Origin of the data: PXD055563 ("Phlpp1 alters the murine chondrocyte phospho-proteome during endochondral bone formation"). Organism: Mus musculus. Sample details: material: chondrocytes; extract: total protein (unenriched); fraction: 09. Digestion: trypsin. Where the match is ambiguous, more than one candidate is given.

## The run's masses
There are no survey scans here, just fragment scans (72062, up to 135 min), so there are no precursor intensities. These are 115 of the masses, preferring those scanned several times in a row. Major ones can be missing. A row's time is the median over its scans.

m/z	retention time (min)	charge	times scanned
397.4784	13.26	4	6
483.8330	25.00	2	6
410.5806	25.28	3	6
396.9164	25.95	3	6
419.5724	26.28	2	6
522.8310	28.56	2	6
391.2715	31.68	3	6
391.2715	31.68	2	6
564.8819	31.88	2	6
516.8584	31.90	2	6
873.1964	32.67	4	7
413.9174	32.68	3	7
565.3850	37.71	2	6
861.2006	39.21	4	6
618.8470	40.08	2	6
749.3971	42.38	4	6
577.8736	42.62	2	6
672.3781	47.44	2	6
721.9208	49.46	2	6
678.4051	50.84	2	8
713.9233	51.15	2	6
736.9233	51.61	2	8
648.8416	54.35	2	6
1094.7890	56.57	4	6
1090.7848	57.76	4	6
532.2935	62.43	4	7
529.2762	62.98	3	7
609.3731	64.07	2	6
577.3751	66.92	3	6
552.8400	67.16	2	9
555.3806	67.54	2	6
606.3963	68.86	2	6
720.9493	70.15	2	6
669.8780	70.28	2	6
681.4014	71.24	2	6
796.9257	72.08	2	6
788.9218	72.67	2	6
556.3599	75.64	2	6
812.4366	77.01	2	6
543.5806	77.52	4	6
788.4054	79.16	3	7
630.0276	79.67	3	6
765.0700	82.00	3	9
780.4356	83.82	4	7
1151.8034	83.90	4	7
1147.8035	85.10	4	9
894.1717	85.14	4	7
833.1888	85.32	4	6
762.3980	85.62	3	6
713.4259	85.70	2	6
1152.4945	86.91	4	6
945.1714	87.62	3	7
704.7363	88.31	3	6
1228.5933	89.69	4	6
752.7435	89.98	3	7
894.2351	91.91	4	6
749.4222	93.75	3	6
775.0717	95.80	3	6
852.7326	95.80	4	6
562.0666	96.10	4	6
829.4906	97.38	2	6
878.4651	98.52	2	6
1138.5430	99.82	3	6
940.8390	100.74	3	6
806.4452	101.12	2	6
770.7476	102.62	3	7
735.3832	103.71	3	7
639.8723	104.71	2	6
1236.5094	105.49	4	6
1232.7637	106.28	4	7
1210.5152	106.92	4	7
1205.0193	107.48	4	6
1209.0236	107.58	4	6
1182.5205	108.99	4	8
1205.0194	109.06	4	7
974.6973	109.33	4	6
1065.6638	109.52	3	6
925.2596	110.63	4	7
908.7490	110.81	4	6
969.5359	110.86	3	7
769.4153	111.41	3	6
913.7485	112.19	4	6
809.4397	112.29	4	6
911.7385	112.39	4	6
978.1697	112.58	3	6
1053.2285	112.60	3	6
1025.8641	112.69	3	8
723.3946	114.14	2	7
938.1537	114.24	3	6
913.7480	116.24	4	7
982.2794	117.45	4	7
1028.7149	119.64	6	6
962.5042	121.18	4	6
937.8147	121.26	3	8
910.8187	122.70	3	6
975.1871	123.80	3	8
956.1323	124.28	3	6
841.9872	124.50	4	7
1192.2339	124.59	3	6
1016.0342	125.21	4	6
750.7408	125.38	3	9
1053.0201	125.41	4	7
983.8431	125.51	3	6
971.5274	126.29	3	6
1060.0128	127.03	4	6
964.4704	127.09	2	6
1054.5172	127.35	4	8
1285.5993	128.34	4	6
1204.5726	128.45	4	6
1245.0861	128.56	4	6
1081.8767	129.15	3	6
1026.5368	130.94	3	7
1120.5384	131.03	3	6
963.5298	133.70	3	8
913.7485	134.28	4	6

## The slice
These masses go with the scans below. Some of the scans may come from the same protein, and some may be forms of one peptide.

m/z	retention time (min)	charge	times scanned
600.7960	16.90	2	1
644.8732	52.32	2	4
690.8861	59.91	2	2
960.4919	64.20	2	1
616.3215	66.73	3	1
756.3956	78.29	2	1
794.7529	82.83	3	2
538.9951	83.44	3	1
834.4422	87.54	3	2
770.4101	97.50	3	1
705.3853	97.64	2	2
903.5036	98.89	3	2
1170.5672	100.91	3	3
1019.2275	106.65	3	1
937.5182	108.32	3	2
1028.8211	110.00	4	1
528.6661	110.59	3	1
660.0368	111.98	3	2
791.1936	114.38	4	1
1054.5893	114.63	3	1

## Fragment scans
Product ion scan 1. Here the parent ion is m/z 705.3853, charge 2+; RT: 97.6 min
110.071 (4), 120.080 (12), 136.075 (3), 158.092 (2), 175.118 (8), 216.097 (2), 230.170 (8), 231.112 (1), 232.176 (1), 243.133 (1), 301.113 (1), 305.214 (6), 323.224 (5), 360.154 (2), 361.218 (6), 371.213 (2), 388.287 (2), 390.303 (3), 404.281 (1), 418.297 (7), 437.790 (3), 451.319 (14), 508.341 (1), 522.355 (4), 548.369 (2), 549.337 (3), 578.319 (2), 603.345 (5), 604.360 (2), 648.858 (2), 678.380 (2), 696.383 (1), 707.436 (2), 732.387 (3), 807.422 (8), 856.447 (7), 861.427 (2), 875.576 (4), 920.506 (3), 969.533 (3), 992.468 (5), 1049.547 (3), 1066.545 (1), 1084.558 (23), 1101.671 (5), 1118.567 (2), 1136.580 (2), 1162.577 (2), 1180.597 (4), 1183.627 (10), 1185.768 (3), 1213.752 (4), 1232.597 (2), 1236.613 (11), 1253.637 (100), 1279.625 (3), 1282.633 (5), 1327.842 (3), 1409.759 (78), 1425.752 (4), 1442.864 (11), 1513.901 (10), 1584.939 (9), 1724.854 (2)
Top hit: [+304.2071]-LMEELESVR
Probability correct: 0.90
Protein: Golgin B1 (Golgb1, E9QAH1)
Labelled peaks: 158.092 (y1-NH3), 175.118 (y1), 305.214 (cleaved tag), 361.218 (y3), 390.303 (a1), 418.297 (b1), 549.337 (b2), 603.345 (y5), 678.380 (b3), 696.383 (parent-H2O++), 732.387 (y6), 807.422 (b4), 861.427 (y7), 920.506 (b5), 992.468 (y8), 1049.547 (b6), 1118.567 (b7-H2O), 1136.580 (b7), 1409.759 (parent)

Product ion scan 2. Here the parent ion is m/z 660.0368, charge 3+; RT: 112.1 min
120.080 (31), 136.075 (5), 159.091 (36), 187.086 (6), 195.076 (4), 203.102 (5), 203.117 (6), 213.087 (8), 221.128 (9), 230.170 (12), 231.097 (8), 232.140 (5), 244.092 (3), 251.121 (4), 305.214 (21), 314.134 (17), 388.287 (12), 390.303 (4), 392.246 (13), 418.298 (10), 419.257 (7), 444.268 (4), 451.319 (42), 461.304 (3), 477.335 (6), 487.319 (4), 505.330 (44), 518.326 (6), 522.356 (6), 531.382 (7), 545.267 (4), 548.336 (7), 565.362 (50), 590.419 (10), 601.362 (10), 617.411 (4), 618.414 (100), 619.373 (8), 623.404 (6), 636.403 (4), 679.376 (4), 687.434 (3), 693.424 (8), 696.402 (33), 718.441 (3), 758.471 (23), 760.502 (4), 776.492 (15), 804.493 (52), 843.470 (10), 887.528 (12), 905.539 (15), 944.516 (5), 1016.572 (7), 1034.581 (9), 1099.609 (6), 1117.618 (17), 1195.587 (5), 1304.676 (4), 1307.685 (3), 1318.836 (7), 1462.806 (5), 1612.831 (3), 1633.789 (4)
Top hit: [+304.2071]-SLLWTETFMNK[+304.2071]
Probability correct: 0.99
Protein: Integrin alpha-V (Itgav, P43406)
Labelled peaks: 120.080 (F immonium), 159.091 (W immonium), 203.102 (int. TE-CO), 213.087 (int. TE-H2O), 231.097 (int. TE), 305.214 (cleaved tag), 392.246 (b1), 451.319 (y1), 477.335 (a2), 487.319 (b2-H2O), 505.330 (b2), 548.336 (y2-NH3), 565.362 (y2), 590.419 (a3), 618.414 (b3), 679.376 (y3-NH3), 696.402 (y3), 776.492 (a4), 804.493 (b4), 843.470 (y4), 887.528 (b5-H2O), 905.539 (b5), 944.516 (y5), 1016.572 (b6-H2O), 1034.581 (b6), 1117.618 (b7-H2O)

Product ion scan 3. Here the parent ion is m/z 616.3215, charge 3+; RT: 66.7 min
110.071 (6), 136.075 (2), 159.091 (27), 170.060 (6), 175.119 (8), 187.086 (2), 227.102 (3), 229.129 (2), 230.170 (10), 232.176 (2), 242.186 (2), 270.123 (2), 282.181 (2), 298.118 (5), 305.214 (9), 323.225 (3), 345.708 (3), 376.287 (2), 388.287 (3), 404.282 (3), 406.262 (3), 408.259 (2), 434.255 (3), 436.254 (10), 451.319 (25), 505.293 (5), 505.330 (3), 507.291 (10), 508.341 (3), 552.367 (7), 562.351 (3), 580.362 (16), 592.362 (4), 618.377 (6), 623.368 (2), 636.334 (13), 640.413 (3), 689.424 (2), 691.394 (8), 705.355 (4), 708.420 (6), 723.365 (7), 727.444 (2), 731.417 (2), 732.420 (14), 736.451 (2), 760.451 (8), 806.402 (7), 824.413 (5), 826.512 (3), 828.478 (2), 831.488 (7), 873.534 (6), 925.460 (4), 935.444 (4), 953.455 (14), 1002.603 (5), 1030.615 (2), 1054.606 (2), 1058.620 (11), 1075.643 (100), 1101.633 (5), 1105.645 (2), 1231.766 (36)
Top hit: [+304.2071]-MAESTEWQEK[+304.2071]
Probability correct: 0.99
Protein: Golgin B1 (Golgb1, E9QAH1)
Labelled peaks: 159.091 (W immonium), 305.214 (cleaved tag), 345.708 (y3-H2O++), 408.259 (a1), 436.254 (b1), 451.319 (y1), 507.291 (b2), 562.351 (y2-H2O), 580.362 (y2), 636.334 (b3), 691.394 (y3-NH3), 705.355 (b4-H2O), 708.420 (y3), 723.365 (b4), 806.402 (b5-H2O), 824.413 (b5), 925.460 (a6), 935.444 (b6-H2O), 953.455 (b6)
Likely also present: [+304.2071]-TVSPALIAR, 2+, precursor 616.39. Ions: 175.119 (y1), 505.330 (b2), 592.362 (b3), 640.413 (y6), 727.444 (y7), 760.451 (b5), 826.512 (y8), 873.534 (b6)

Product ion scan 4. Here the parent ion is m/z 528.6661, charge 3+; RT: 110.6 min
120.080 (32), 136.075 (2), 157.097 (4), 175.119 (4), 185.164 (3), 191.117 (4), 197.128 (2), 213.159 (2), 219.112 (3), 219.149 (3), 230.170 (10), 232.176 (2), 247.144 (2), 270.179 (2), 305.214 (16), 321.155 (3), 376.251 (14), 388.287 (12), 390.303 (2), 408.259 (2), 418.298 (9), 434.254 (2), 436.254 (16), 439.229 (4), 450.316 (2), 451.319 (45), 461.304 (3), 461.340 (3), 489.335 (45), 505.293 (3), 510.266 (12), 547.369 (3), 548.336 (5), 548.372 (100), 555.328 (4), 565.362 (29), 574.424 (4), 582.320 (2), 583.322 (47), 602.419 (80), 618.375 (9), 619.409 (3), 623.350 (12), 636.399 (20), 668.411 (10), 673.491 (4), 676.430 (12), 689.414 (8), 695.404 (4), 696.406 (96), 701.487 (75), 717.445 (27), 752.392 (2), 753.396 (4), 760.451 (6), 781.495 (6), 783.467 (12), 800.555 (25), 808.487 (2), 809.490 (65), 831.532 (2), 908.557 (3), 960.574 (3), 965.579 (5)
Top hit: [+304.2071]-MFLLVGAPK[+304.2071]
Probability correct: 0.99
Protein: Integrin alpha-V (Itgav, P43406)
Labelled peaks: 120.080 (F immonium), 157.097 (int. VG), 185.164 (int. LV-CO), 213.159 (int. LV), 270.179 (int. LVG), 305.214 (cleaved tag), 408.259 (a1), 436.254 (b1), 451.319 (y1), 548.372 (y2), 555.328 (a2), 583.322 (b2), 619.409 (y3), 668.411 (a3), 676.430 (y4), 696.406 (b3), 781.495 (a4), 809.490 (b4), 908.557 (b5), 965.579 (b6)
Likely also present: [+304.2071]-LALDIEIATYR, 3+, precursor 527.98. Ions: 175.119 (y1), 439.229 (y3), 489.335 (b2), 510.266 (y4), 602.419 (b3), 623.350 (y5), 717.445 (b4), 752.392 (y6)

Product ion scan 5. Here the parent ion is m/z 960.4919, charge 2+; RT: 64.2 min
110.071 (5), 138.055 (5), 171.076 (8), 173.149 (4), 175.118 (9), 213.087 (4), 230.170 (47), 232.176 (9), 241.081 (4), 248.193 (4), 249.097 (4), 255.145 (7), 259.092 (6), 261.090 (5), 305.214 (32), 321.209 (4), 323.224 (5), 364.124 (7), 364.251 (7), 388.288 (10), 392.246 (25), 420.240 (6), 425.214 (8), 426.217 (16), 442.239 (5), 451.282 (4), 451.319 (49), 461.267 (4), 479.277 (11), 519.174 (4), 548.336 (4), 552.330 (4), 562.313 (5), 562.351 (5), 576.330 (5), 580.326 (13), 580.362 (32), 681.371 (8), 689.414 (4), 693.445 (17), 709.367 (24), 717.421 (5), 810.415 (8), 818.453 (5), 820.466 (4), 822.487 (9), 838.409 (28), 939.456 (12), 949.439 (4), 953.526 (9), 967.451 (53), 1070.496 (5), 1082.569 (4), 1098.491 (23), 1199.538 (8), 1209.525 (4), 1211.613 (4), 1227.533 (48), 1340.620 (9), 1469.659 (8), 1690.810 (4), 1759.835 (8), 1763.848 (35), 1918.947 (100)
Top hit: [+304.2071]-SSTEEEMEIEK[+304.2071]
Probability correct: 0.99
Protein: Golgin B1 (Golgb1, E9QAH1)
Labelled peaks: 241.081 (int. EE-H2O), 259.092 (int. EE), 261.090 (int. EM), 305.214 (cleaved tag), 364.251 (a1), 392.246 (b1), 451.282 (a2), 451.319 (y1), 461.267 (b2-H2O), 479.277 (b2), 519.174 (int. EEEM), 552.330 (a3), 562.313 (b3-H2O), 562.351 (y2-H2O), 580.326 (b3), 580.362 (y2), 681.371 (a4), 693.445 (y3), 709.367 (b4), 810.415 (a5), 822.487 (y4), 838.409 (b5), 939.456 (a6), 949.439 (b6-H2O), 953.526 (y5), 967.451 (b6), 1070.496 (a7), 1082.569 (y6), 1098.491 (b7), 1199.538 (a8), 1209.525 (b8-H2O), 1211.613 (y7), 1227.533 (b8), 1340.620 (b9), 1469.659 (b10)

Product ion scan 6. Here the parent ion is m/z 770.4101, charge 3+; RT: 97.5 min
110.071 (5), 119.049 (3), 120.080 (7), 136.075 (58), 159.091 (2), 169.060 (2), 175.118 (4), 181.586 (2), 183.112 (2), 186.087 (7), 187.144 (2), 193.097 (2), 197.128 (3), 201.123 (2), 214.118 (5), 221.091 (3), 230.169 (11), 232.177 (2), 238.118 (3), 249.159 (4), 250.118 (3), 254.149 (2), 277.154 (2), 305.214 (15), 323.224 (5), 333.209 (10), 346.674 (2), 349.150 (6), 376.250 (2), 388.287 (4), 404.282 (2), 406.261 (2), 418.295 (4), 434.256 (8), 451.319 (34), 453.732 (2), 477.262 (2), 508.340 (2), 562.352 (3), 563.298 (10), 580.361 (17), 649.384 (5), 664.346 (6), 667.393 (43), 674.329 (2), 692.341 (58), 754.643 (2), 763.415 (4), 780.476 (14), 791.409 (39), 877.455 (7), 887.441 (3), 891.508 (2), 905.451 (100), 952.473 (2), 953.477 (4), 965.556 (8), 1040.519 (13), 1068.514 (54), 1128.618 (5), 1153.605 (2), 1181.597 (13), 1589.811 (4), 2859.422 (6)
Top hit: [+304.2071]-EEEVNYLYGQLSEK[+304.2071]
Probability correct: 0.99
Protein: Golgin B1 (Golgb1, E9QAH1)
Labelled peaks: 136.075 (Y immonium), 183.112 (int. LS-H2O), 186.087 (int. GQ), 193.097 (int. YG-CO), 201.123 (int. LS), 214.118 (int. VN), 221.091 (int. YG), 249.159 (int. YL-CO), 277.154 (int. YL), 305.214 (cleaved tag), 349.150 (int. YGQ), 406.261 (a1), 434.256 (b1), 451.319 (y1), 562.352 (y2-H2O), 563.298 (b2), 580.361 (y2), 649.384 (y3-H2O), 664.346 (a3), 667.393 (y3), 674.329 (b3-H2O), 692.341 (b3), 763.415 (a4), 780.476 (y4), 791.409 (b4), 877.455 (a5), 887.441 (b5-H2O), 891.508 (y5-NH3), 905.451 (b5), 965.556 (y6), 1040.519 (a6), 1068.514 (b6), 1128.618 (y7), 1153.605 (a7), 1181.597 (b7)

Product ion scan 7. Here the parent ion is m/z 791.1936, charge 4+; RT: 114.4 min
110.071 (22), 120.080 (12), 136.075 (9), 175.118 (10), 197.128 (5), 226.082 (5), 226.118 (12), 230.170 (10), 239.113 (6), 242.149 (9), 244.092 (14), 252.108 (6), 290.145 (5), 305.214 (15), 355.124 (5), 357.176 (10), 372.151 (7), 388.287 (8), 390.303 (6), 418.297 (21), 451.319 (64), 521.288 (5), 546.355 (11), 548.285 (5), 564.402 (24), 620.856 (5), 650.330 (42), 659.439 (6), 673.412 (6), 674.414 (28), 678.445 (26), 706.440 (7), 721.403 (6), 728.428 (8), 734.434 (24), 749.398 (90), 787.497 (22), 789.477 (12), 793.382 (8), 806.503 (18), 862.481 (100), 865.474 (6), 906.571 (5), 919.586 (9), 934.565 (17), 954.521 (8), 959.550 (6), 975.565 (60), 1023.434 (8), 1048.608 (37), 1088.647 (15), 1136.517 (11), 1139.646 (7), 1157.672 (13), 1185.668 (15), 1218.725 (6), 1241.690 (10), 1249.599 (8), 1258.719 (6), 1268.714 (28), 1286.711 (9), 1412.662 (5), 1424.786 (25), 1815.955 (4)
Top hit: [+304.2071]-SEEVLLLQDQINEQGLEIQNLK[+304.2071]
Probability correct: 0.99
Protein: Golgin B1 (Golgb1, E9QAH1)
Labelled peaks: 242.149 (int. LQ), 244.092 (int. QD), 305.214 (cleaved tag), 357.176 (int. LQD), 372.151 (int. QDQ), 451.319 (y1), 521.288 (b2), 564.402 (y2), 650.330 (b3), 678.445 (y3), 721.403 (a4), 749.398 (b4), 789.477 (y4-NH3), 806.503 (y4), 862.481 (b5), 919.586 (y5), 975.565 (b6), 1088.647 (b7), 1218.725 (y8), 1815.955 (b13)

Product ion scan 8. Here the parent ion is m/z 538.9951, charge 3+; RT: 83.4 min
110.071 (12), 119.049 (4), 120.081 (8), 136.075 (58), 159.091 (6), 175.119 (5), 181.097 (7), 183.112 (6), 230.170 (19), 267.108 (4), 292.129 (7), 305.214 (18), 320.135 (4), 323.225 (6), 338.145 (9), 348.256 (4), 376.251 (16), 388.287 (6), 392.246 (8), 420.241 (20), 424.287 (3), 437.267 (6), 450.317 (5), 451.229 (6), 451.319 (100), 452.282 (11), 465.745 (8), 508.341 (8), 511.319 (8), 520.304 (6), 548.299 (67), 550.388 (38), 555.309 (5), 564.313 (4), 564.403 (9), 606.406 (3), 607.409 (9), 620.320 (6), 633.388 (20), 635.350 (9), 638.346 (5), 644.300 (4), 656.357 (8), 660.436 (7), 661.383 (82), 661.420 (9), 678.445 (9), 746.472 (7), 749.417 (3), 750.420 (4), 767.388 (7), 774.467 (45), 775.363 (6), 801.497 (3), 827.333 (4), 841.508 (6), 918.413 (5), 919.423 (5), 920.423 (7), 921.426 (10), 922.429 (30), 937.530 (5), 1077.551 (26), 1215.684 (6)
Top hit: [+304.2071]-DQLLYQVK[+304.2071]
Probability correct: 0.99
Protein: Golgin B1 (Golgb1, E9QAH1)
Labelled peaks: 136.075 (Y immonium), 292.129 (int. YQ), 305.214 (cleaved tag), 392.246 (a1), 420.241 (b1), 451.319 (y1), 520.304 (a2), 548.299 (b2), 550.388 (y2), 633.388 (a3), 660.436 (y3-H2O), 661.383 (b3), 661.420 (y3-NH3), 678.445 (y3), 746.472 (a4), 774.467 (b4), 841.508 (y4), 937.530 (b5)

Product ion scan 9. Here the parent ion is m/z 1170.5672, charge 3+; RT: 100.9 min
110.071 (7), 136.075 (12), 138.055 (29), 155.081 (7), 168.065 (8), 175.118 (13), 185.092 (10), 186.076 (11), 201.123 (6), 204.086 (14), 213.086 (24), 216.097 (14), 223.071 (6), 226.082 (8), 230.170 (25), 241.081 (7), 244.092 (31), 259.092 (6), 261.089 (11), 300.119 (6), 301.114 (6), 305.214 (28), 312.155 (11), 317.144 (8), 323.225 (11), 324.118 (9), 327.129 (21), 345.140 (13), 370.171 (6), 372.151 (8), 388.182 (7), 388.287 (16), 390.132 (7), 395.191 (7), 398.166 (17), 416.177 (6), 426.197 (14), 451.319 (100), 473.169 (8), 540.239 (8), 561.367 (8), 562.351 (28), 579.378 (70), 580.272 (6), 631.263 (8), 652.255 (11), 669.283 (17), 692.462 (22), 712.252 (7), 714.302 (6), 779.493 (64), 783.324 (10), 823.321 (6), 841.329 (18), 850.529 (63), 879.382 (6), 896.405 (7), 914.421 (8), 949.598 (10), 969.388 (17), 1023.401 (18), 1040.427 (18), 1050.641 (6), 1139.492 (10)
Top hit: NETASQTSLPDVNNEGDQAVMEETVASLQK[+304.2071]
Probability correct: 0.90
Protein: Golgin B1 (Golgb1, E9QAH1)
Labelled peaks: 185.092 (int. PD-CO), 201.123 (int. SL), 213.086 (int. PD), 216.097 (a2), 226.082 (b2-H2O), 241.081 (int. EE-H2O), 244.092 (b2), 259.092 (int. EE), 261.089 (int. ME), 301.114 (int. NEG), 305.214 (cleaved tag), 312.155 (int. PDV), 317.144 (a3), 327.129 (b3-H2O), 345.140 (b3), 372.151 (int. GDQA), 388.182 (a4), 390.132 (int. MEE), 398.166 (b4-H2O), 416.177 (b4), 426.197 (int. PDVN), 451.319 (y1), 540.239 (int. PDVNN), 561.367 (y2-H2O), 562.351 (y2-NH3), 579.378 (y2), 631.263 (b6), 669.283 (int. PDVNNE), 692.462 (y3), 714.302 (b7-H2O), 779.493 (y4), 850.529 (y5), 914.421 (b9-H2O), 949.598 (y6), 1050.641 (y7)

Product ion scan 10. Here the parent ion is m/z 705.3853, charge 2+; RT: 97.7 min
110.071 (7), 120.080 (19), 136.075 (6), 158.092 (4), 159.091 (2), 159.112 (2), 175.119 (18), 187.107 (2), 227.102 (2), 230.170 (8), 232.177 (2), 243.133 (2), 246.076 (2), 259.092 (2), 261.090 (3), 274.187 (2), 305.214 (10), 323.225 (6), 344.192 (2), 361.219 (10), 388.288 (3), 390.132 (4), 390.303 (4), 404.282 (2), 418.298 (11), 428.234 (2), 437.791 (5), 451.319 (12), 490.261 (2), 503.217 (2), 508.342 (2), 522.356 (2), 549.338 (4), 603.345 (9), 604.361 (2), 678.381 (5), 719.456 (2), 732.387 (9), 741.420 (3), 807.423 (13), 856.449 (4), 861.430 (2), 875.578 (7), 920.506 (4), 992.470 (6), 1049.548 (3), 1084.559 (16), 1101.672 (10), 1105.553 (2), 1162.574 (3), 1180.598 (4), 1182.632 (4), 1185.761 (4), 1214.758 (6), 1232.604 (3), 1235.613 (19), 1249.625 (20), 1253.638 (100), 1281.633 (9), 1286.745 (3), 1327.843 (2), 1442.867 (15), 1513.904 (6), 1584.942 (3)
The same precursor as scan 1 and at about the same time. Recurring here: scan 1's b5, b6, y1, y3, y5, y6, y7 and y8.
Top hit: [+304.2071]-LMEELESVR
Probability correct: 0.99
Protein: Golgin B1 (Golgb1, E9QAH1)
Labelled peaks: 158.092 (y1-NH3), 175.119 (y1), 274.187 (y2), 305.214 (cleaved tag), 344.192 (y3-NH3), 361.219 (y3), 390.132 (int. MEE), 390.303 (a1), 418.298 (b1), 490.261 (y4), 503.217 (int. MEEL), 549.338 (b2), 603.345 (y5), 678.381 (b3), 732.387 (y6), 807.423 (b4), 861.430 (y7), 920.506 (b5), 992.470 (y8), 1049.548 (b6)

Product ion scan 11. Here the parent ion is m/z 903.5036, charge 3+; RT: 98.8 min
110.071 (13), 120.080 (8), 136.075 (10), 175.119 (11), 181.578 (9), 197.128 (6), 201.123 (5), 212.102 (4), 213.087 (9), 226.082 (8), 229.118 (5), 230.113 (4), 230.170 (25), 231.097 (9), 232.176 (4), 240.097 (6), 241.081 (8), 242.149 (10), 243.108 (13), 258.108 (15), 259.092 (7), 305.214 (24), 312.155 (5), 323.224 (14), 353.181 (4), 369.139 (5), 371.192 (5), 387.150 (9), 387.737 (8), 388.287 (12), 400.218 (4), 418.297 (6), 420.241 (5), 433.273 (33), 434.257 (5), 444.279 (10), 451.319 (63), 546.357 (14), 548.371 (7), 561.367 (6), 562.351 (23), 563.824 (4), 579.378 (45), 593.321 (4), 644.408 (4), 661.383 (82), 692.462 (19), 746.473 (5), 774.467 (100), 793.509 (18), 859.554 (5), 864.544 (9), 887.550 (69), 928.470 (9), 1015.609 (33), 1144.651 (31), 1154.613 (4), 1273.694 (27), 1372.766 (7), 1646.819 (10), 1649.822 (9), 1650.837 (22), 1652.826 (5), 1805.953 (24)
Top hit: [+304.2071]-QIDLLQEEVTENQATIQK[+304.2071]
Probability correct: 0.99
Protein: Golgin B1 (Golgb1, E9QAH1)
Labelled peaks: 201.123 (int. VT), 213.087 (int. TE-H2O), 229.118 (int. ID), 230.113 (int. QE-CO), 231.097 (int. TE), 240.097 (int. QE-H2O), 241.081 (int. EE-H2O), 242.149 (int. LQ), 243.108 (int. NQ), 258.108 (int. QE), 259.092 (int. EE), 305.214 (cleaved tag), 353.181 (int. LQE-H2O), 369.139 (int. QEE-H2O), 371.192 (int. LQE), 387.150 (int. QEE), 433.273 (b1), 451.319 (y1), 546.357 (b2), 561.367 (y2-H2O), 562.351 (y2-NH3), 579.378 (y2), 661.383 (b3), 692.462 (y3), 746.473 (a4), 774.467 (b4), 793.509 (y4), 859.554 (a5), 864.544 (y5), 887.550 (b5), 1015.609 (b6), 1144.651 (b7), 1273.694 (b8), 1372.766 (b9)

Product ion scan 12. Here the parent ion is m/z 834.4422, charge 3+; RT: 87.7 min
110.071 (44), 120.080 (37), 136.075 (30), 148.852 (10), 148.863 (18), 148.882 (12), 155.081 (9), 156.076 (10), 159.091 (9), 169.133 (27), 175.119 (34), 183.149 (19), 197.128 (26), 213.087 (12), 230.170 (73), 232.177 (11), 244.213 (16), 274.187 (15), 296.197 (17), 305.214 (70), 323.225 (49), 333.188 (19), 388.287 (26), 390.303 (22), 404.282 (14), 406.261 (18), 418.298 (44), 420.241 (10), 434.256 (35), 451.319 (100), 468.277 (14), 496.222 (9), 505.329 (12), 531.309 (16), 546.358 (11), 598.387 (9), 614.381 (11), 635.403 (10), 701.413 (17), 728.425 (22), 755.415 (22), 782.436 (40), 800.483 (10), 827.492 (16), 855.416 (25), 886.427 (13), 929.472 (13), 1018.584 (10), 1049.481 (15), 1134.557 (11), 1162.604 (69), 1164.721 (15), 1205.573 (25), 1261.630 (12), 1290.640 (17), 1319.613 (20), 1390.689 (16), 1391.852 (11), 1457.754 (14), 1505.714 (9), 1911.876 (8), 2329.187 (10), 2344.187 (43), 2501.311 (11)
Top hit: [+304.2071]-IQSSNSFDNVSPVVSYK[+304.2071] with a sodium ion in place of a proton (+21.982 Da); the site is not settled
Probability correct: 0.90
Protein: Integrin alpha-V (Itgav, P43406)
Labelled peaks: 120.080 (F immonium), 136.075 (Y immonium), 296.197 (int. PVV), 305.214 (cleaved tag), 390.303 (a1), 418.298 (b1), 451.319 (y1), 546.358 (b2), 614.381 (y2), 701.413 (y3), 800.483 (y4), 1205.573 (b8), 1319.613 (b9), 1505.714 (b11), 2501.311 (parent)

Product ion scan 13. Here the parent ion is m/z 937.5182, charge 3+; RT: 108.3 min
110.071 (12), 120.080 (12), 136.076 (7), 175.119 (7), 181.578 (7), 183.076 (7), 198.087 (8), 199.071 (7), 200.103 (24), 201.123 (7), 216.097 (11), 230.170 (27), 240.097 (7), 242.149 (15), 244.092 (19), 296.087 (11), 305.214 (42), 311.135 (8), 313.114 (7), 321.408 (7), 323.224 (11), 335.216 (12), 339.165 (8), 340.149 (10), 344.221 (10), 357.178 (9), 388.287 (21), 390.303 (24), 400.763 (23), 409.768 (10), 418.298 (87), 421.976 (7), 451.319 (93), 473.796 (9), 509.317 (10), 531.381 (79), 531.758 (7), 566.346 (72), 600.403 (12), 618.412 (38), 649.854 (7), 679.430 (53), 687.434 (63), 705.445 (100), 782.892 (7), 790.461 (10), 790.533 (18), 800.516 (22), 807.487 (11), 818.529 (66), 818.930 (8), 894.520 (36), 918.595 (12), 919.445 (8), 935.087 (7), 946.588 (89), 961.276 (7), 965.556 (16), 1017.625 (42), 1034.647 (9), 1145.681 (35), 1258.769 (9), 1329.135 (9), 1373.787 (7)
Top hit: [+304.2071]-LISSLQAQLDQSEQASQLDK[+304.2071]
Probability correct: 0.99
Protein: Golgin B1 (Golgb1, E9QAH1)
Labelled peaks: 198.087 (int. QS-H2O), 200.103 (int. QA), 201.123 (int. IS), 216.097 (int. QS), 242.149 (int. LQ), 244.092 (int. DQ), 305.214 (cleaved tag), 357.178 (int. QLD), 390.303 (a1), 418.298 (b1), 451.319 (y1), 531.381 (b2), 566.346 (y2), 600.403 (b3-H2O), 618.412 (b3), 679.430 (y3), 687.434 (b4-H2O), 705.445 (b4), 790.461 (y4-NH3), 790.533 (a5), 800.516 (b5-H2O), 807.487 (y4), 818.529 (b5), 894.520 (y5), 918.595 (a6), 946.588 (b6), 965.556 (y6), 1017.625 (b7), 1145.681 (b8), 1258.769 (b9), 1373.787 (b10)

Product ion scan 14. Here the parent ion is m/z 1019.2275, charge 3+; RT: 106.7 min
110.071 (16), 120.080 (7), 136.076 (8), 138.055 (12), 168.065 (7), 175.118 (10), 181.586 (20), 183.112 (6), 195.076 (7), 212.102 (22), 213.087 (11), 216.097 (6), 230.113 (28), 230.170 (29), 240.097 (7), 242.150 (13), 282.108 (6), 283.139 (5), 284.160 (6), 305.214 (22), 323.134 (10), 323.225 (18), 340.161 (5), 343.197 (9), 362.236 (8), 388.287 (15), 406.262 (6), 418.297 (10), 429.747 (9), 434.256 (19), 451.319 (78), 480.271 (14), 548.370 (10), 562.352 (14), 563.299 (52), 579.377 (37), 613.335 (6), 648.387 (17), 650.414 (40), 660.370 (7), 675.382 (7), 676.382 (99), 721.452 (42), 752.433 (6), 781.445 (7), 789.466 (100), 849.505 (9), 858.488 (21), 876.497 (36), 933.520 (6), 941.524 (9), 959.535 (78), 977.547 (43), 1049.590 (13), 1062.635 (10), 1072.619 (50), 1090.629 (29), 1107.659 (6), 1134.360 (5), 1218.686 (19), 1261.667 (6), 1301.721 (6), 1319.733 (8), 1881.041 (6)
Top hit: [+304.2071]-EELISTLQTQLSQTQAEQAAQK[+304.2071] via the M+2 peak
Probability correct: 0.99
Protein: Golgin B1 (Golgb1, E9QAH1)
Labelled peaks: 212.102 (int. QT-H2O), 216.097 (int. SQ), 230.113 (int. QT), 242.150 (int. LQ), 305.214 (cleaved tag), 343.197 (int. TLQ), 406.262 (a1), 434.256 (b1), 451.319 (y1), 562.352 (y2-NH3), 563.299 (b2), 579.377 (y2), 648.387 (a3), 650.414 (y3), 676.382 (b3), 721.452 (y4), 789.466 (b4), 849.505 (y5), 858.488 (b5-H2O), 876.497 (b5), 959.535 (b6-H2O), 977.547 (b6), 1049.590 (y7), 1062.635 (a7), 1072.619 (b7-H2O), 1090.629 (b7), 1218.686 (b8), 1261.667 (y9-NH3), 1301.721 (b9-H2O), 1319.733 (b9)

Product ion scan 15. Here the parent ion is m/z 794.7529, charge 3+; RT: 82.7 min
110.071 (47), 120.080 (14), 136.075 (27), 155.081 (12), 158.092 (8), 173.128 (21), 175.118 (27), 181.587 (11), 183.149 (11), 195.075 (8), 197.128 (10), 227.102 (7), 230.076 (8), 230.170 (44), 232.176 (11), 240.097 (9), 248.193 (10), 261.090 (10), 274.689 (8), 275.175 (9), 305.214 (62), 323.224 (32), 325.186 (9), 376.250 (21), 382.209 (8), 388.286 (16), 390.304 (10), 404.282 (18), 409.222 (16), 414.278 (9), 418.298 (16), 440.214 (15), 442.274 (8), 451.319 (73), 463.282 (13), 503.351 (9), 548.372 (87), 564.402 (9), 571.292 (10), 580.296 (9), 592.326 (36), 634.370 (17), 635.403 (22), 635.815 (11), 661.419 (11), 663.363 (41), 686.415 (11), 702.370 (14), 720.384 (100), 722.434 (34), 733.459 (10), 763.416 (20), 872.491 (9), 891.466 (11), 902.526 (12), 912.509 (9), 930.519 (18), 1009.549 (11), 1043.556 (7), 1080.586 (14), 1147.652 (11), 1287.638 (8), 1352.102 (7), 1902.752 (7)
Top hit: [+304.2071]-ASEAGPLNDAGMELSSPK[+304.2071]
Probability correct: 0.99
Protein: Golgin B1 (Golgb1, E9QAH1)
Labelled peaks: 274.689 (y2++), 305.214 (cleaved tag), 325.186 (int. PLN), 376.250 (b1), 382.209 (int. GPLN), 440.214 (int. PLND), 451.319 (y1), 463.282 (b2), 548.372 (y2), 592.326 (b3), 635.403 (y3), 663.363 (b4), 702.370 (b5-H2O), 720.384 (b5), 722.434 (y4), 902.526 (a7), 912.509 (b7-H2O), 930.519 (b7), 1287.638 (b11)

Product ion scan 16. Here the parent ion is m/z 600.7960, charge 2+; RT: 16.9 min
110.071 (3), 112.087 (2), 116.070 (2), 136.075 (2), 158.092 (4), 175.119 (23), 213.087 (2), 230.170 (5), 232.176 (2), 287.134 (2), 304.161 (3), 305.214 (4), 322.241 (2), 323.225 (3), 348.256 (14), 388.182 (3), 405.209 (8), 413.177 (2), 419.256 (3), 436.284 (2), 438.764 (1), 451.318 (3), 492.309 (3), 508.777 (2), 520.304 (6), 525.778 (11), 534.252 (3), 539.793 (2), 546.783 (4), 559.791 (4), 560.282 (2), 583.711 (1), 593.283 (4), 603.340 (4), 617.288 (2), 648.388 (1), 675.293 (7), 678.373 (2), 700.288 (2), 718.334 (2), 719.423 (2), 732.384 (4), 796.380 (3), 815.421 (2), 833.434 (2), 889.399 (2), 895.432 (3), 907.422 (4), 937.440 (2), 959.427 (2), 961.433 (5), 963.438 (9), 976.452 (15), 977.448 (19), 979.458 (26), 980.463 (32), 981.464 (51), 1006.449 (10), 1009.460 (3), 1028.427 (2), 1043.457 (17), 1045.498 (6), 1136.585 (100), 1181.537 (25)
Top hit: [+304.2071]-NTM[+15.9949]ETER
Probability correct: 0.90
Protein: Golgin B1 (Golgb1, E9QAH1)
Labelled peaks: 112.087 (R-NH3 immonium), 158.092 (y1-NH3), 175.119 (y1), 287.134 (y2-NH3), 304.161 (y2), 305.214 (cleaved tag), 388.182 (y3-NH3), 405.209 (y3), 419.256 (b1), 492.309 (a2), 520.304 (b2), 534.252 (y4), 603.340 (b3-CH4SO), 617.288 (y5-CH4SO), 718.334 (y6-CH4SO), 732.384 (b4-CH4SO), 796.380 (b4), 833.434 (b5-CH4SO)

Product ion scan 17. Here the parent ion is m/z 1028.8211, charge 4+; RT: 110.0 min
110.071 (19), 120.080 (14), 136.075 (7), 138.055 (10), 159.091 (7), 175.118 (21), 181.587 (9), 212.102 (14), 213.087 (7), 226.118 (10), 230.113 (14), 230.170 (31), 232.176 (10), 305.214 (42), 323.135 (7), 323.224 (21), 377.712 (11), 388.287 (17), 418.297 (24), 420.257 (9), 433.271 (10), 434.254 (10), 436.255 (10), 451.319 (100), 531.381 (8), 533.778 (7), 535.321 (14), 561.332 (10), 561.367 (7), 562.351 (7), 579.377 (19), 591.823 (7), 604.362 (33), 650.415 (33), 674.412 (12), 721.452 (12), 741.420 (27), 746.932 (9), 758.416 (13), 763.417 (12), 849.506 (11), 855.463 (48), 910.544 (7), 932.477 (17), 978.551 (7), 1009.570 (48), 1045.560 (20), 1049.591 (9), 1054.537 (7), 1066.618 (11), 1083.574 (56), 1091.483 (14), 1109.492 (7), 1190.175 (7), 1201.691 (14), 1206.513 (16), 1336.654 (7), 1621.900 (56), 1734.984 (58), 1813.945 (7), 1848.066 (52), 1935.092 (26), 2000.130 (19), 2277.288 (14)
Top hit: [+304.2071]-QQLQEK[+304.2071]EELISTLQTQLSQTQAEQAAQK[+304.2071]
Probability correct: 0.99
Protein: Golgin B1 (Golgb1, E9QAH1)
Labelled peaks: 212.102 (int. QT-H2O), 230.113 (int. QT), 305.214 (cleaved tag), 433.271 (b1), 451.319 (y1), 561.332 (b2), 561.367 (y2-H2O), 562.351 (y2-NH3), 579.377 (y2), 650.415 (y3), 674.412 (b3), 721.452 (y4), 746.932 (b7++), 849.506 (y5), 978.551 (y6), 1009.570 (b12-H2O++), 1049.591 (y7), 1621.900 (b8), 1734.984 (b9), 1848.066 (b10), 1935.092 (b11), 2277.288 (b14)

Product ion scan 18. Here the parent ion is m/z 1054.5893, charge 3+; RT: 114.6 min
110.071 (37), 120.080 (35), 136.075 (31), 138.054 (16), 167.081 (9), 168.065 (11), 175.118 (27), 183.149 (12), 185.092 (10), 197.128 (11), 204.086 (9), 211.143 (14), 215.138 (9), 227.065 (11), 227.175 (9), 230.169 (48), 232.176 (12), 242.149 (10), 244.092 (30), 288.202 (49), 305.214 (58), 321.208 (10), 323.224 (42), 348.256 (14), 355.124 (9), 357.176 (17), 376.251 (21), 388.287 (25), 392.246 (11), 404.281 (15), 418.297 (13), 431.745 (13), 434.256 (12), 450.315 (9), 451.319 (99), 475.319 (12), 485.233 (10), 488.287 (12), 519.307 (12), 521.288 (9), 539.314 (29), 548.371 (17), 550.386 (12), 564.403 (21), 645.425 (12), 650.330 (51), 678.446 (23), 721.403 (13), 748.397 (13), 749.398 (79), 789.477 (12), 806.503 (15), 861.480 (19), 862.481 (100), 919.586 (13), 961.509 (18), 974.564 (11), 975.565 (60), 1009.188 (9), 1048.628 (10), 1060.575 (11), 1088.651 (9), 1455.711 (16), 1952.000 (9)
The same neutral mass as scan 7, in a different charge state and at about the same time. Recurring here: scan 7's b5, b6, b7, y1, y2, y3, y4 and y5.
Top hit: [+304.2071]-SEEVLLLQDQINEQGLEIQNLK[+304.2071]
Probability correct: 0.99
Protein: Golgin B1 (Golgb1, E9QAH1)
Labelled peaks: 305.214 (cleaved tag), 357.176 (int. LQD), 392.246 (b1), 451.319 (y1), 485.233 (int. LQDQ), 521.288 (b2), 564.403 (y2), 650.330 (b3), 678.446 (y3), 721.403 (a4), 749.398 (b4), 789.477 (y4-NH3), 806.503 (y4), 862.481 (b5), 919.586 (y5), 975.565 (b6), 1048.628 (y6), 1088.651 (b7)

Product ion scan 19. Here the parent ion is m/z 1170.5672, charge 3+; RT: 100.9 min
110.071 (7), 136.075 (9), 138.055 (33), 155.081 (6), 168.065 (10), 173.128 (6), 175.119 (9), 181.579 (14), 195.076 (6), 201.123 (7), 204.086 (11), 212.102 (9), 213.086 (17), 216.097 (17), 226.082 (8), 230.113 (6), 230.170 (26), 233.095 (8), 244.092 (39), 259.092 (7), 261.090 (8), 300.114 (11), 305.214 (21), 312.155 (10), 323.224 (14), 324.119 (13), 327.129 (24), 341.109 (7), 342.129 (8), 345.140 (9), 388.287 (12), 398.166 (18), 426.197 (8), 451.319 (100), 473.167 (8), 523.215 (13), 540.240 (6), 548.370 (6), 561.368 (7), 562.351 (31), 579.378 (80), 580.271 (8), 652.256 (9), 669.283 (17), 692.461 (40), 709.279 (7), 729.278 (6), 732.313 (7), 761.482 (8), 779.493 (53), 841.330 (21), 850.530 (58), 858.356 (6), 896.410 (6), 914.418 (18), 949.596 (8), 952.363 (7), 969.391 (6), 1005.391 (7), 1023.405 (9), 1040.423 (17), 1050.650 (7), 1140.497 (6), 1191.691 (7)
The same precursor as scan 9 and at about the same time. Shared peaks include that scan's b3, y1, y2, y3, y4, y5, y6 and y7.
Top hit: NETASQTSLPDVNNEGDQAVMEETVASLQK[+304.2071]
Probability correct: 0.90
Protein: Golgin B1 (Golgb1, E9QAH1)
Labelled peaks: 173.128 (int. SL-CO), 201.123 (int. SL), 212.102 (int. QT-H2O), 213.086 (int. PD), 216.097 (a2), 226.082 (b2-H2O), 230.113 (int. QT), 233.095 (int. ME-CO), 244.092 (b2), 259.092 (int. EE), 261.090 (int. ME), 305.214 (cleaved tag), 312.155 (int. PDV), 327.129 (b3-H2O), 345.140 (b3), 398.166 (b4-H2O), 426.197 (int. PDVN), 451.319 (y1), 540.240 (int. PDVNN), 561.368 (y2-H2O), 562.351 (y2-NH3), 579.378 (y2), 669.283 (int. PDVNNE), 692.461 (y3), 732.313 (b7), 761.482 (y4-H2O), 779.493 (y4), 850.530 (y5), 914.418 (b9-H2O), 949.596 (y6), 1050.650 (y7)

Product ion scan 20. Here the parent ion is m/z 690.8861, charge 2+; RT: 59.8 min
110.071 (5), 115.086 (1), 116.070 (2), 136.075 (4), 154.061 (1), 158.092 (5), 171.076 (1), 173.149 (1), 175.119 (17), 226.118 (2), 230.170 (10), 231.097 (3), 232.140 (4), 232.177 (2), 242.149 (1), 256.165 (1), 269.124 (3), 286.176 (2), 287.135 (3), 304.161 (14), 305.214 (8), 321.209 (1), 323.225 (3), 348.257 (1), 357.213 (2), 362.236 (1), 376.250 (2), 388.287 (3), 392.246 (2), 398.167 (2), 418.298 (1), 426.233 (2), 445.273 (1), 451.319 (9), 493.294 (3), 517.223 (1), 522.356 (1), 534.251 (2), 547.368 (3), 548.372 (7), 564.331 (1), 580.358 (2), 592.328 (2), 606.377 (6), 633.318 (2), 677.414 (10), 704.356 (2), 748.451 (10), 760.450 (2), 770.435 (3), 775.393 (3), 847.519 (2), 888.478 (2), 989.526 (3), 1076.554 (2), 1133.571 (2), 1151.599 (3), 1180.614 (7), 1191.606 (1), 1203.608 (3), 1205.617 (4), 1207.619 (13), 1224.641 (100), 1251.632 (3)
Top hit: [+304.2071]-STLAAVTEER
Probability correct: 0.99
Protein: Golgin B1 (Golgb1, E9QAH1)
Labelled peaks: 158.092 (y1-NH3), 175.119 (y1), 242.149 (int. AAV), 256.165 (int. LAA), 286.176 (int. TLA), 287.135 (y2-NH3), 304.161 (y2), 305.214 (cleaved tag), 357.213 (int. TLAA), 392.246 (b1), 493.294 (b2), 517.223 (y4-NH3), 534.251 (y4), 606.377 (b3), 633.318 (y5), 677.414 (b4), 704.356 (y6), 748.451 (b5), 775.393 (y7), 847.519 (b6), 888.478 (y8), 989.526 (y9)

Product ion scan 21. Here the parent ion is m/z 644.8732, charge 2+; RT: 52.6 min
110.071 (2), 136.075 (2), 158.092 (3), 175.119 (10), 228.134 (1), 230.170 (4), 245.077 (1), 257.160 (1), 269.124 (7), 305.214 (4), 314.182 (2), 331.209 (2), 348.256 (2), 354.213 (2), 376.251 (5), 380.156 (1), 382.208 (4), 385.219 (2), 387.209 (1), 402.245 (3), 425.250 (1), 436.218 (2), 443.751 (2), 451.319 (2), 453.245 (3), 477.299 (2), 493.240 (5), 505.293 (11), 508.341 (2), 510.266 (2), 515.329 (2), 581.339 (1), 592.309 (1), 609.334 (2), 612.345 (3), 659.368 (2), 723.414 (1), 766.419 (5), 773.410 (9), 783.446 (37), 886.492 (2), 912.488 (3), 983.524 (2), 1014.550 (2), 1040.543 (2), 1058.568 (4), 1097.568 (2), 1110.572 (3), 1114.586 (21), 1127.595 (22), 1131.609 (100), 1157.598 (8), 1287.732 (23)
Top hit: [+304.2071]-AEPGNLAGVR via the M+1 peak
Probability correct: 0.99
Protein: Cytosolic Fe-S cluster assembly factor NUBP2 (Nubp2, Q9R061)
Labelled peaks: 158.092 (y1-NH3), 175.119 (y1), 228.134 (int. AGV), 257.160 (y2-NH3), 269.124 (int. PGN), 305.214 (cleaved tag), 314.182 (y3-NH3), 331.209 (y3), 348.256 (a1), 376.251 (b1), 382.208 (int. PGNL), 385.219 (y4-NH3), 402.245 (y4), 453.245 (int. PGNLA), 477.299 (a2), 505.293 (b2), 510.266 (int. PGNLAG), 515.329 (y5), 612.345 (y6-NH3), 659.368 (b4), 766.419 (y8-NH3), 773.410 (b5), 783.446 (y8), 886.492 (b6), 912.488 (y9), 1014.550 (b8), 1287.732 (parent)

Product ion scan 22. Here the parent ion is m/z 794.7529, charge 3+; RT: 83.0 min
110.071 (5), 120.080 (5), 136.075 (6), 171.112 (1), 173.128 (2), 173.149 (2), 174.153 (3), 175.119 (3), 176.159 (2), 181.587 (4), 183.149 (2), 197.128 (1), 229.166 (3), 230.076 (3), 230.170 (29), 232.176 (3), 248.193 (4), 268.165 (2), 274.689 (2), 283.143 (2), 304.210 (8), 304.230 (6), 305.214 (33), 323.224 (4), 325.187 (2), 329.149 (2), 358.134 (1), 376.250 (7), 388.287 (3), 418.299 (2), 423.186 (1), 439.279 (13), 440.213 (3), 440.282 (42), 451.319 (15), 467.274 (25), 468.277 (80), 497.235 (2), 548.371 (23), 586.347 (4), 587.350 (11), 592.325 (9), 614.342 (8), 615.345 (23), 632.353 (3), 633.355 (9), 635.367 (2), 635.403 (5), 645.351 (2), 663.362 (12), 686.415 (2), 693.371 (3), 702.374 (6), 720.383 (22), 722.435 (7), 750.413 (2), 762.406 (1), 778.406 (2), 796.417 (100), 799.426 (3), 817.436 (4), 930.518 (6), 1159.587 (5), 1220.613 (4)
The same precursor as scan 15 and at about the same time. The peaks in common include that scan's b4, b5, b7, y1, y2, y2++, y3 and y4.
Top hit: [+304.2071]-ASEAGPLNDAGMELSSPK[+304.2071]
Probability correct: 0.99
Protein: Golgin B1 (Golgb1, E9QAH1)
Labelled peaks: 268.165 (int. GPL), 274.689 (y2++), 305.214 (cleaved tag), 325.187 (int. PLN), 358.134 (int. NDAG), 376.250 (b1), 440.213 (int. PLND), 451.319 (y1), 548.371 (y2), 592.325 (b3), 635.367 (a4), 635.403 (y3), 645.351 (b4-H2O), 663.362 (b4), 702.374 (b5-H2O), 720.383 (b5), 722.435 (y4), 799.426 (b6-H2O), 817.436 (b6), 930.518 (b7), 1159.587 (b9)

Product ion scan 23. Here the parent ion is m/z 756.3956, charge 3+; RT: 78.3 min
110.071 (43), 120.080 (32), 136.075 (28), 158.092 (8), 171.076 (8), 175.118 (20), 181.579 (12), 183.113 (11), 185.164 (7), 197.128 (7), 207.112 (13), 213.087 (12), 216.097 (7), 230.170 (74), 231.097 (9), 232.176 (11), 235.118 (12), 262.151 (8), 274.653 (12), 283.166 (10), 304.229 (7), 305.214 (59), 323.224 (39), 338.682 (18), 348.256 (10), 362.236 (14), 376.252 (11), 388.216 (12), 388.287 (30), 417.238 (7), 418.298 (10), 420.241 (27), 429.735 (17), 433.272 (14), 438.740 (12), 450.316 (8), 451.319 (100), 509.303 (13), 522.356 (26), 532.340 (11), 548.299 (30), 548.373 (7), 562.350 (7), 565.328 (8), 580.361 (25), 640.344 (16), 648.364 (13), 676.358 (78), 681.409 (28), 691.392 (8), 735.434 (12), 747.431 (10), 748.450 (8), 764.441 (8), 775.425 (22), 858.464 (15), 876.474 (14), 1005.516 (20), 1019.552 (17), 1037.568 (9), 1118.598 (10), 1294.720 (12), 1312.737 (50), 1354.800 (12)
Top hit: [+304.2071]-DQQVTELSFSM[+15.9949]TEK[+304.2071]
Probability correct: 0.99
Protein: Golgin B1 (Golgb1, E9QAH1)
Labelled peaks: 120.080 (F immonium), 305.214 (cleaved tag), 420.241 (b1), 451.319 (y1), 548.299 (b2), 562.350 (y2-H2O), 580.361 (y2), 648.364 (a3), 676.358 (b3), 681.409 (y3), 747.431 (a4), 764.441 (y4-CH4SO), 775.425 (b4), 858.464 (b5-H2O), 876.474 (b5), 1005.516 (b6), 1118.598 (b7)

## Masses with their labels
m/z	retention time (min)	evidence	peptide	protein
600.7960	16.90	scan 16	[+304.2071]-NTM[+15.9949]ETER	Golgb1
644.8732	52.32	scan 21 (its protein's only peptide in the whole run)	[+304.2071]-AEPGNLAGVR via the M+1 peak	Nubp2 (rests on one peptide)
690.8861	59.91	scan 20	[+304.2071]-STLAAVTEER	Golgb1
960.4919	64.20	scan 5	[+304.2071]-SSTEEEMEIEK[+304.2071]	Golgb1
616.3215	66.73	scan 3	[+304.2071]-MAESTEWQEK[+304.2071]	Golgb1
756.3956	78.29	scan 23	[+304.2071]-DQQVTELSFSM[+15.9949]TEK[+304.2071]	Golgb1
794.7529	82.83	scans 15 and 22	[+304.2071]-ASEAGPLNDAGMELSSPK[+304.2071]	Golgb1
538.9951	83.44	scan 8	[+304.2071]-DQLLYQVK[+304.2071]	Golgb1
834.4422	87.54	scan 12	[+304.2071]-IQSSNSFDNVSPVVSYK[+304.2071], carrying a sodium ion in place of a proton (+21.982 Da) at an undetermined site	Itgav
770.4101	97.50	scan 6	[+304.2071]-EEEVNYLYGQLSEK[+304.2071]	Golgb1
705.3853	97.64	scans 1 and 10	[+304.2071]-LMEELESVR	Golgb1
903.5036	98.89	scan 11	[+304.2071]-QIDLLQEEVTENQATIQK[+304.2071]	Golgb1
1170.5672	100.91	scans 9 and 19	NETASQTSLPDVNNEGDQAVMEETVASLQK[+304.2071]	Golgb1
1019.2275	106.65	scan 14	[+304.2071]-EELISTLQTQLSQTQAEQAAQK[+304.2071] via the M+2 peak	Golgb1
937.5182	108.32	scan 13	[+304.2071]-LISSLQAQLDQSEQASQLDK[+304.2071]	Golgb1
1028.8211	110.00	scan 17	[+304.2071]-QQLQEK[+304.2071]EELISTLQTQLSQTQAEQAAQK[+304.2071]	Golgb1
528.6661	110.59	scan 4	[+304.2071]-MFLLVGAPK[+304.2071]	Itgav
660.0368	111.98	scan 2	[+304.2071]-SLLWTETFMNK[+304.2071]	Itgav
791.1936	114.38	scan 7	[+304.2071]-SEEVLLLQDQINEQGLEIQNLK[+304.2071]	Golgb1
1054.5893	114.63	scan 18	[+304.2071]-SEEVLLLQDQINEQGLEIQNLK[+304.2071]	Golgb1

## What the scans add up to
- Scans 1, 3, 5, 6, 7, 8, 9, 10, 11, 13, 14, 15, 16, 17, 18, 19, 20, 22 and 23: 15 peptides of Golgin B1 (Golgb1, E9QAH1). These scans cover residues 140-150, 161-180, 193-220, 275-281, 413-442, 608-625, 697-714, 860-873, 1060-1077, 1284-1305, 1353-1366, 1534-1542 and 1546-1555 of its 3197 residues.
- Scans 2, 4 and 12: 3 peptides of Integrin alpha-V (Itgav, P43406). These scans cover residues 64-72, 747-763 and 927-937 of its 1044 residues.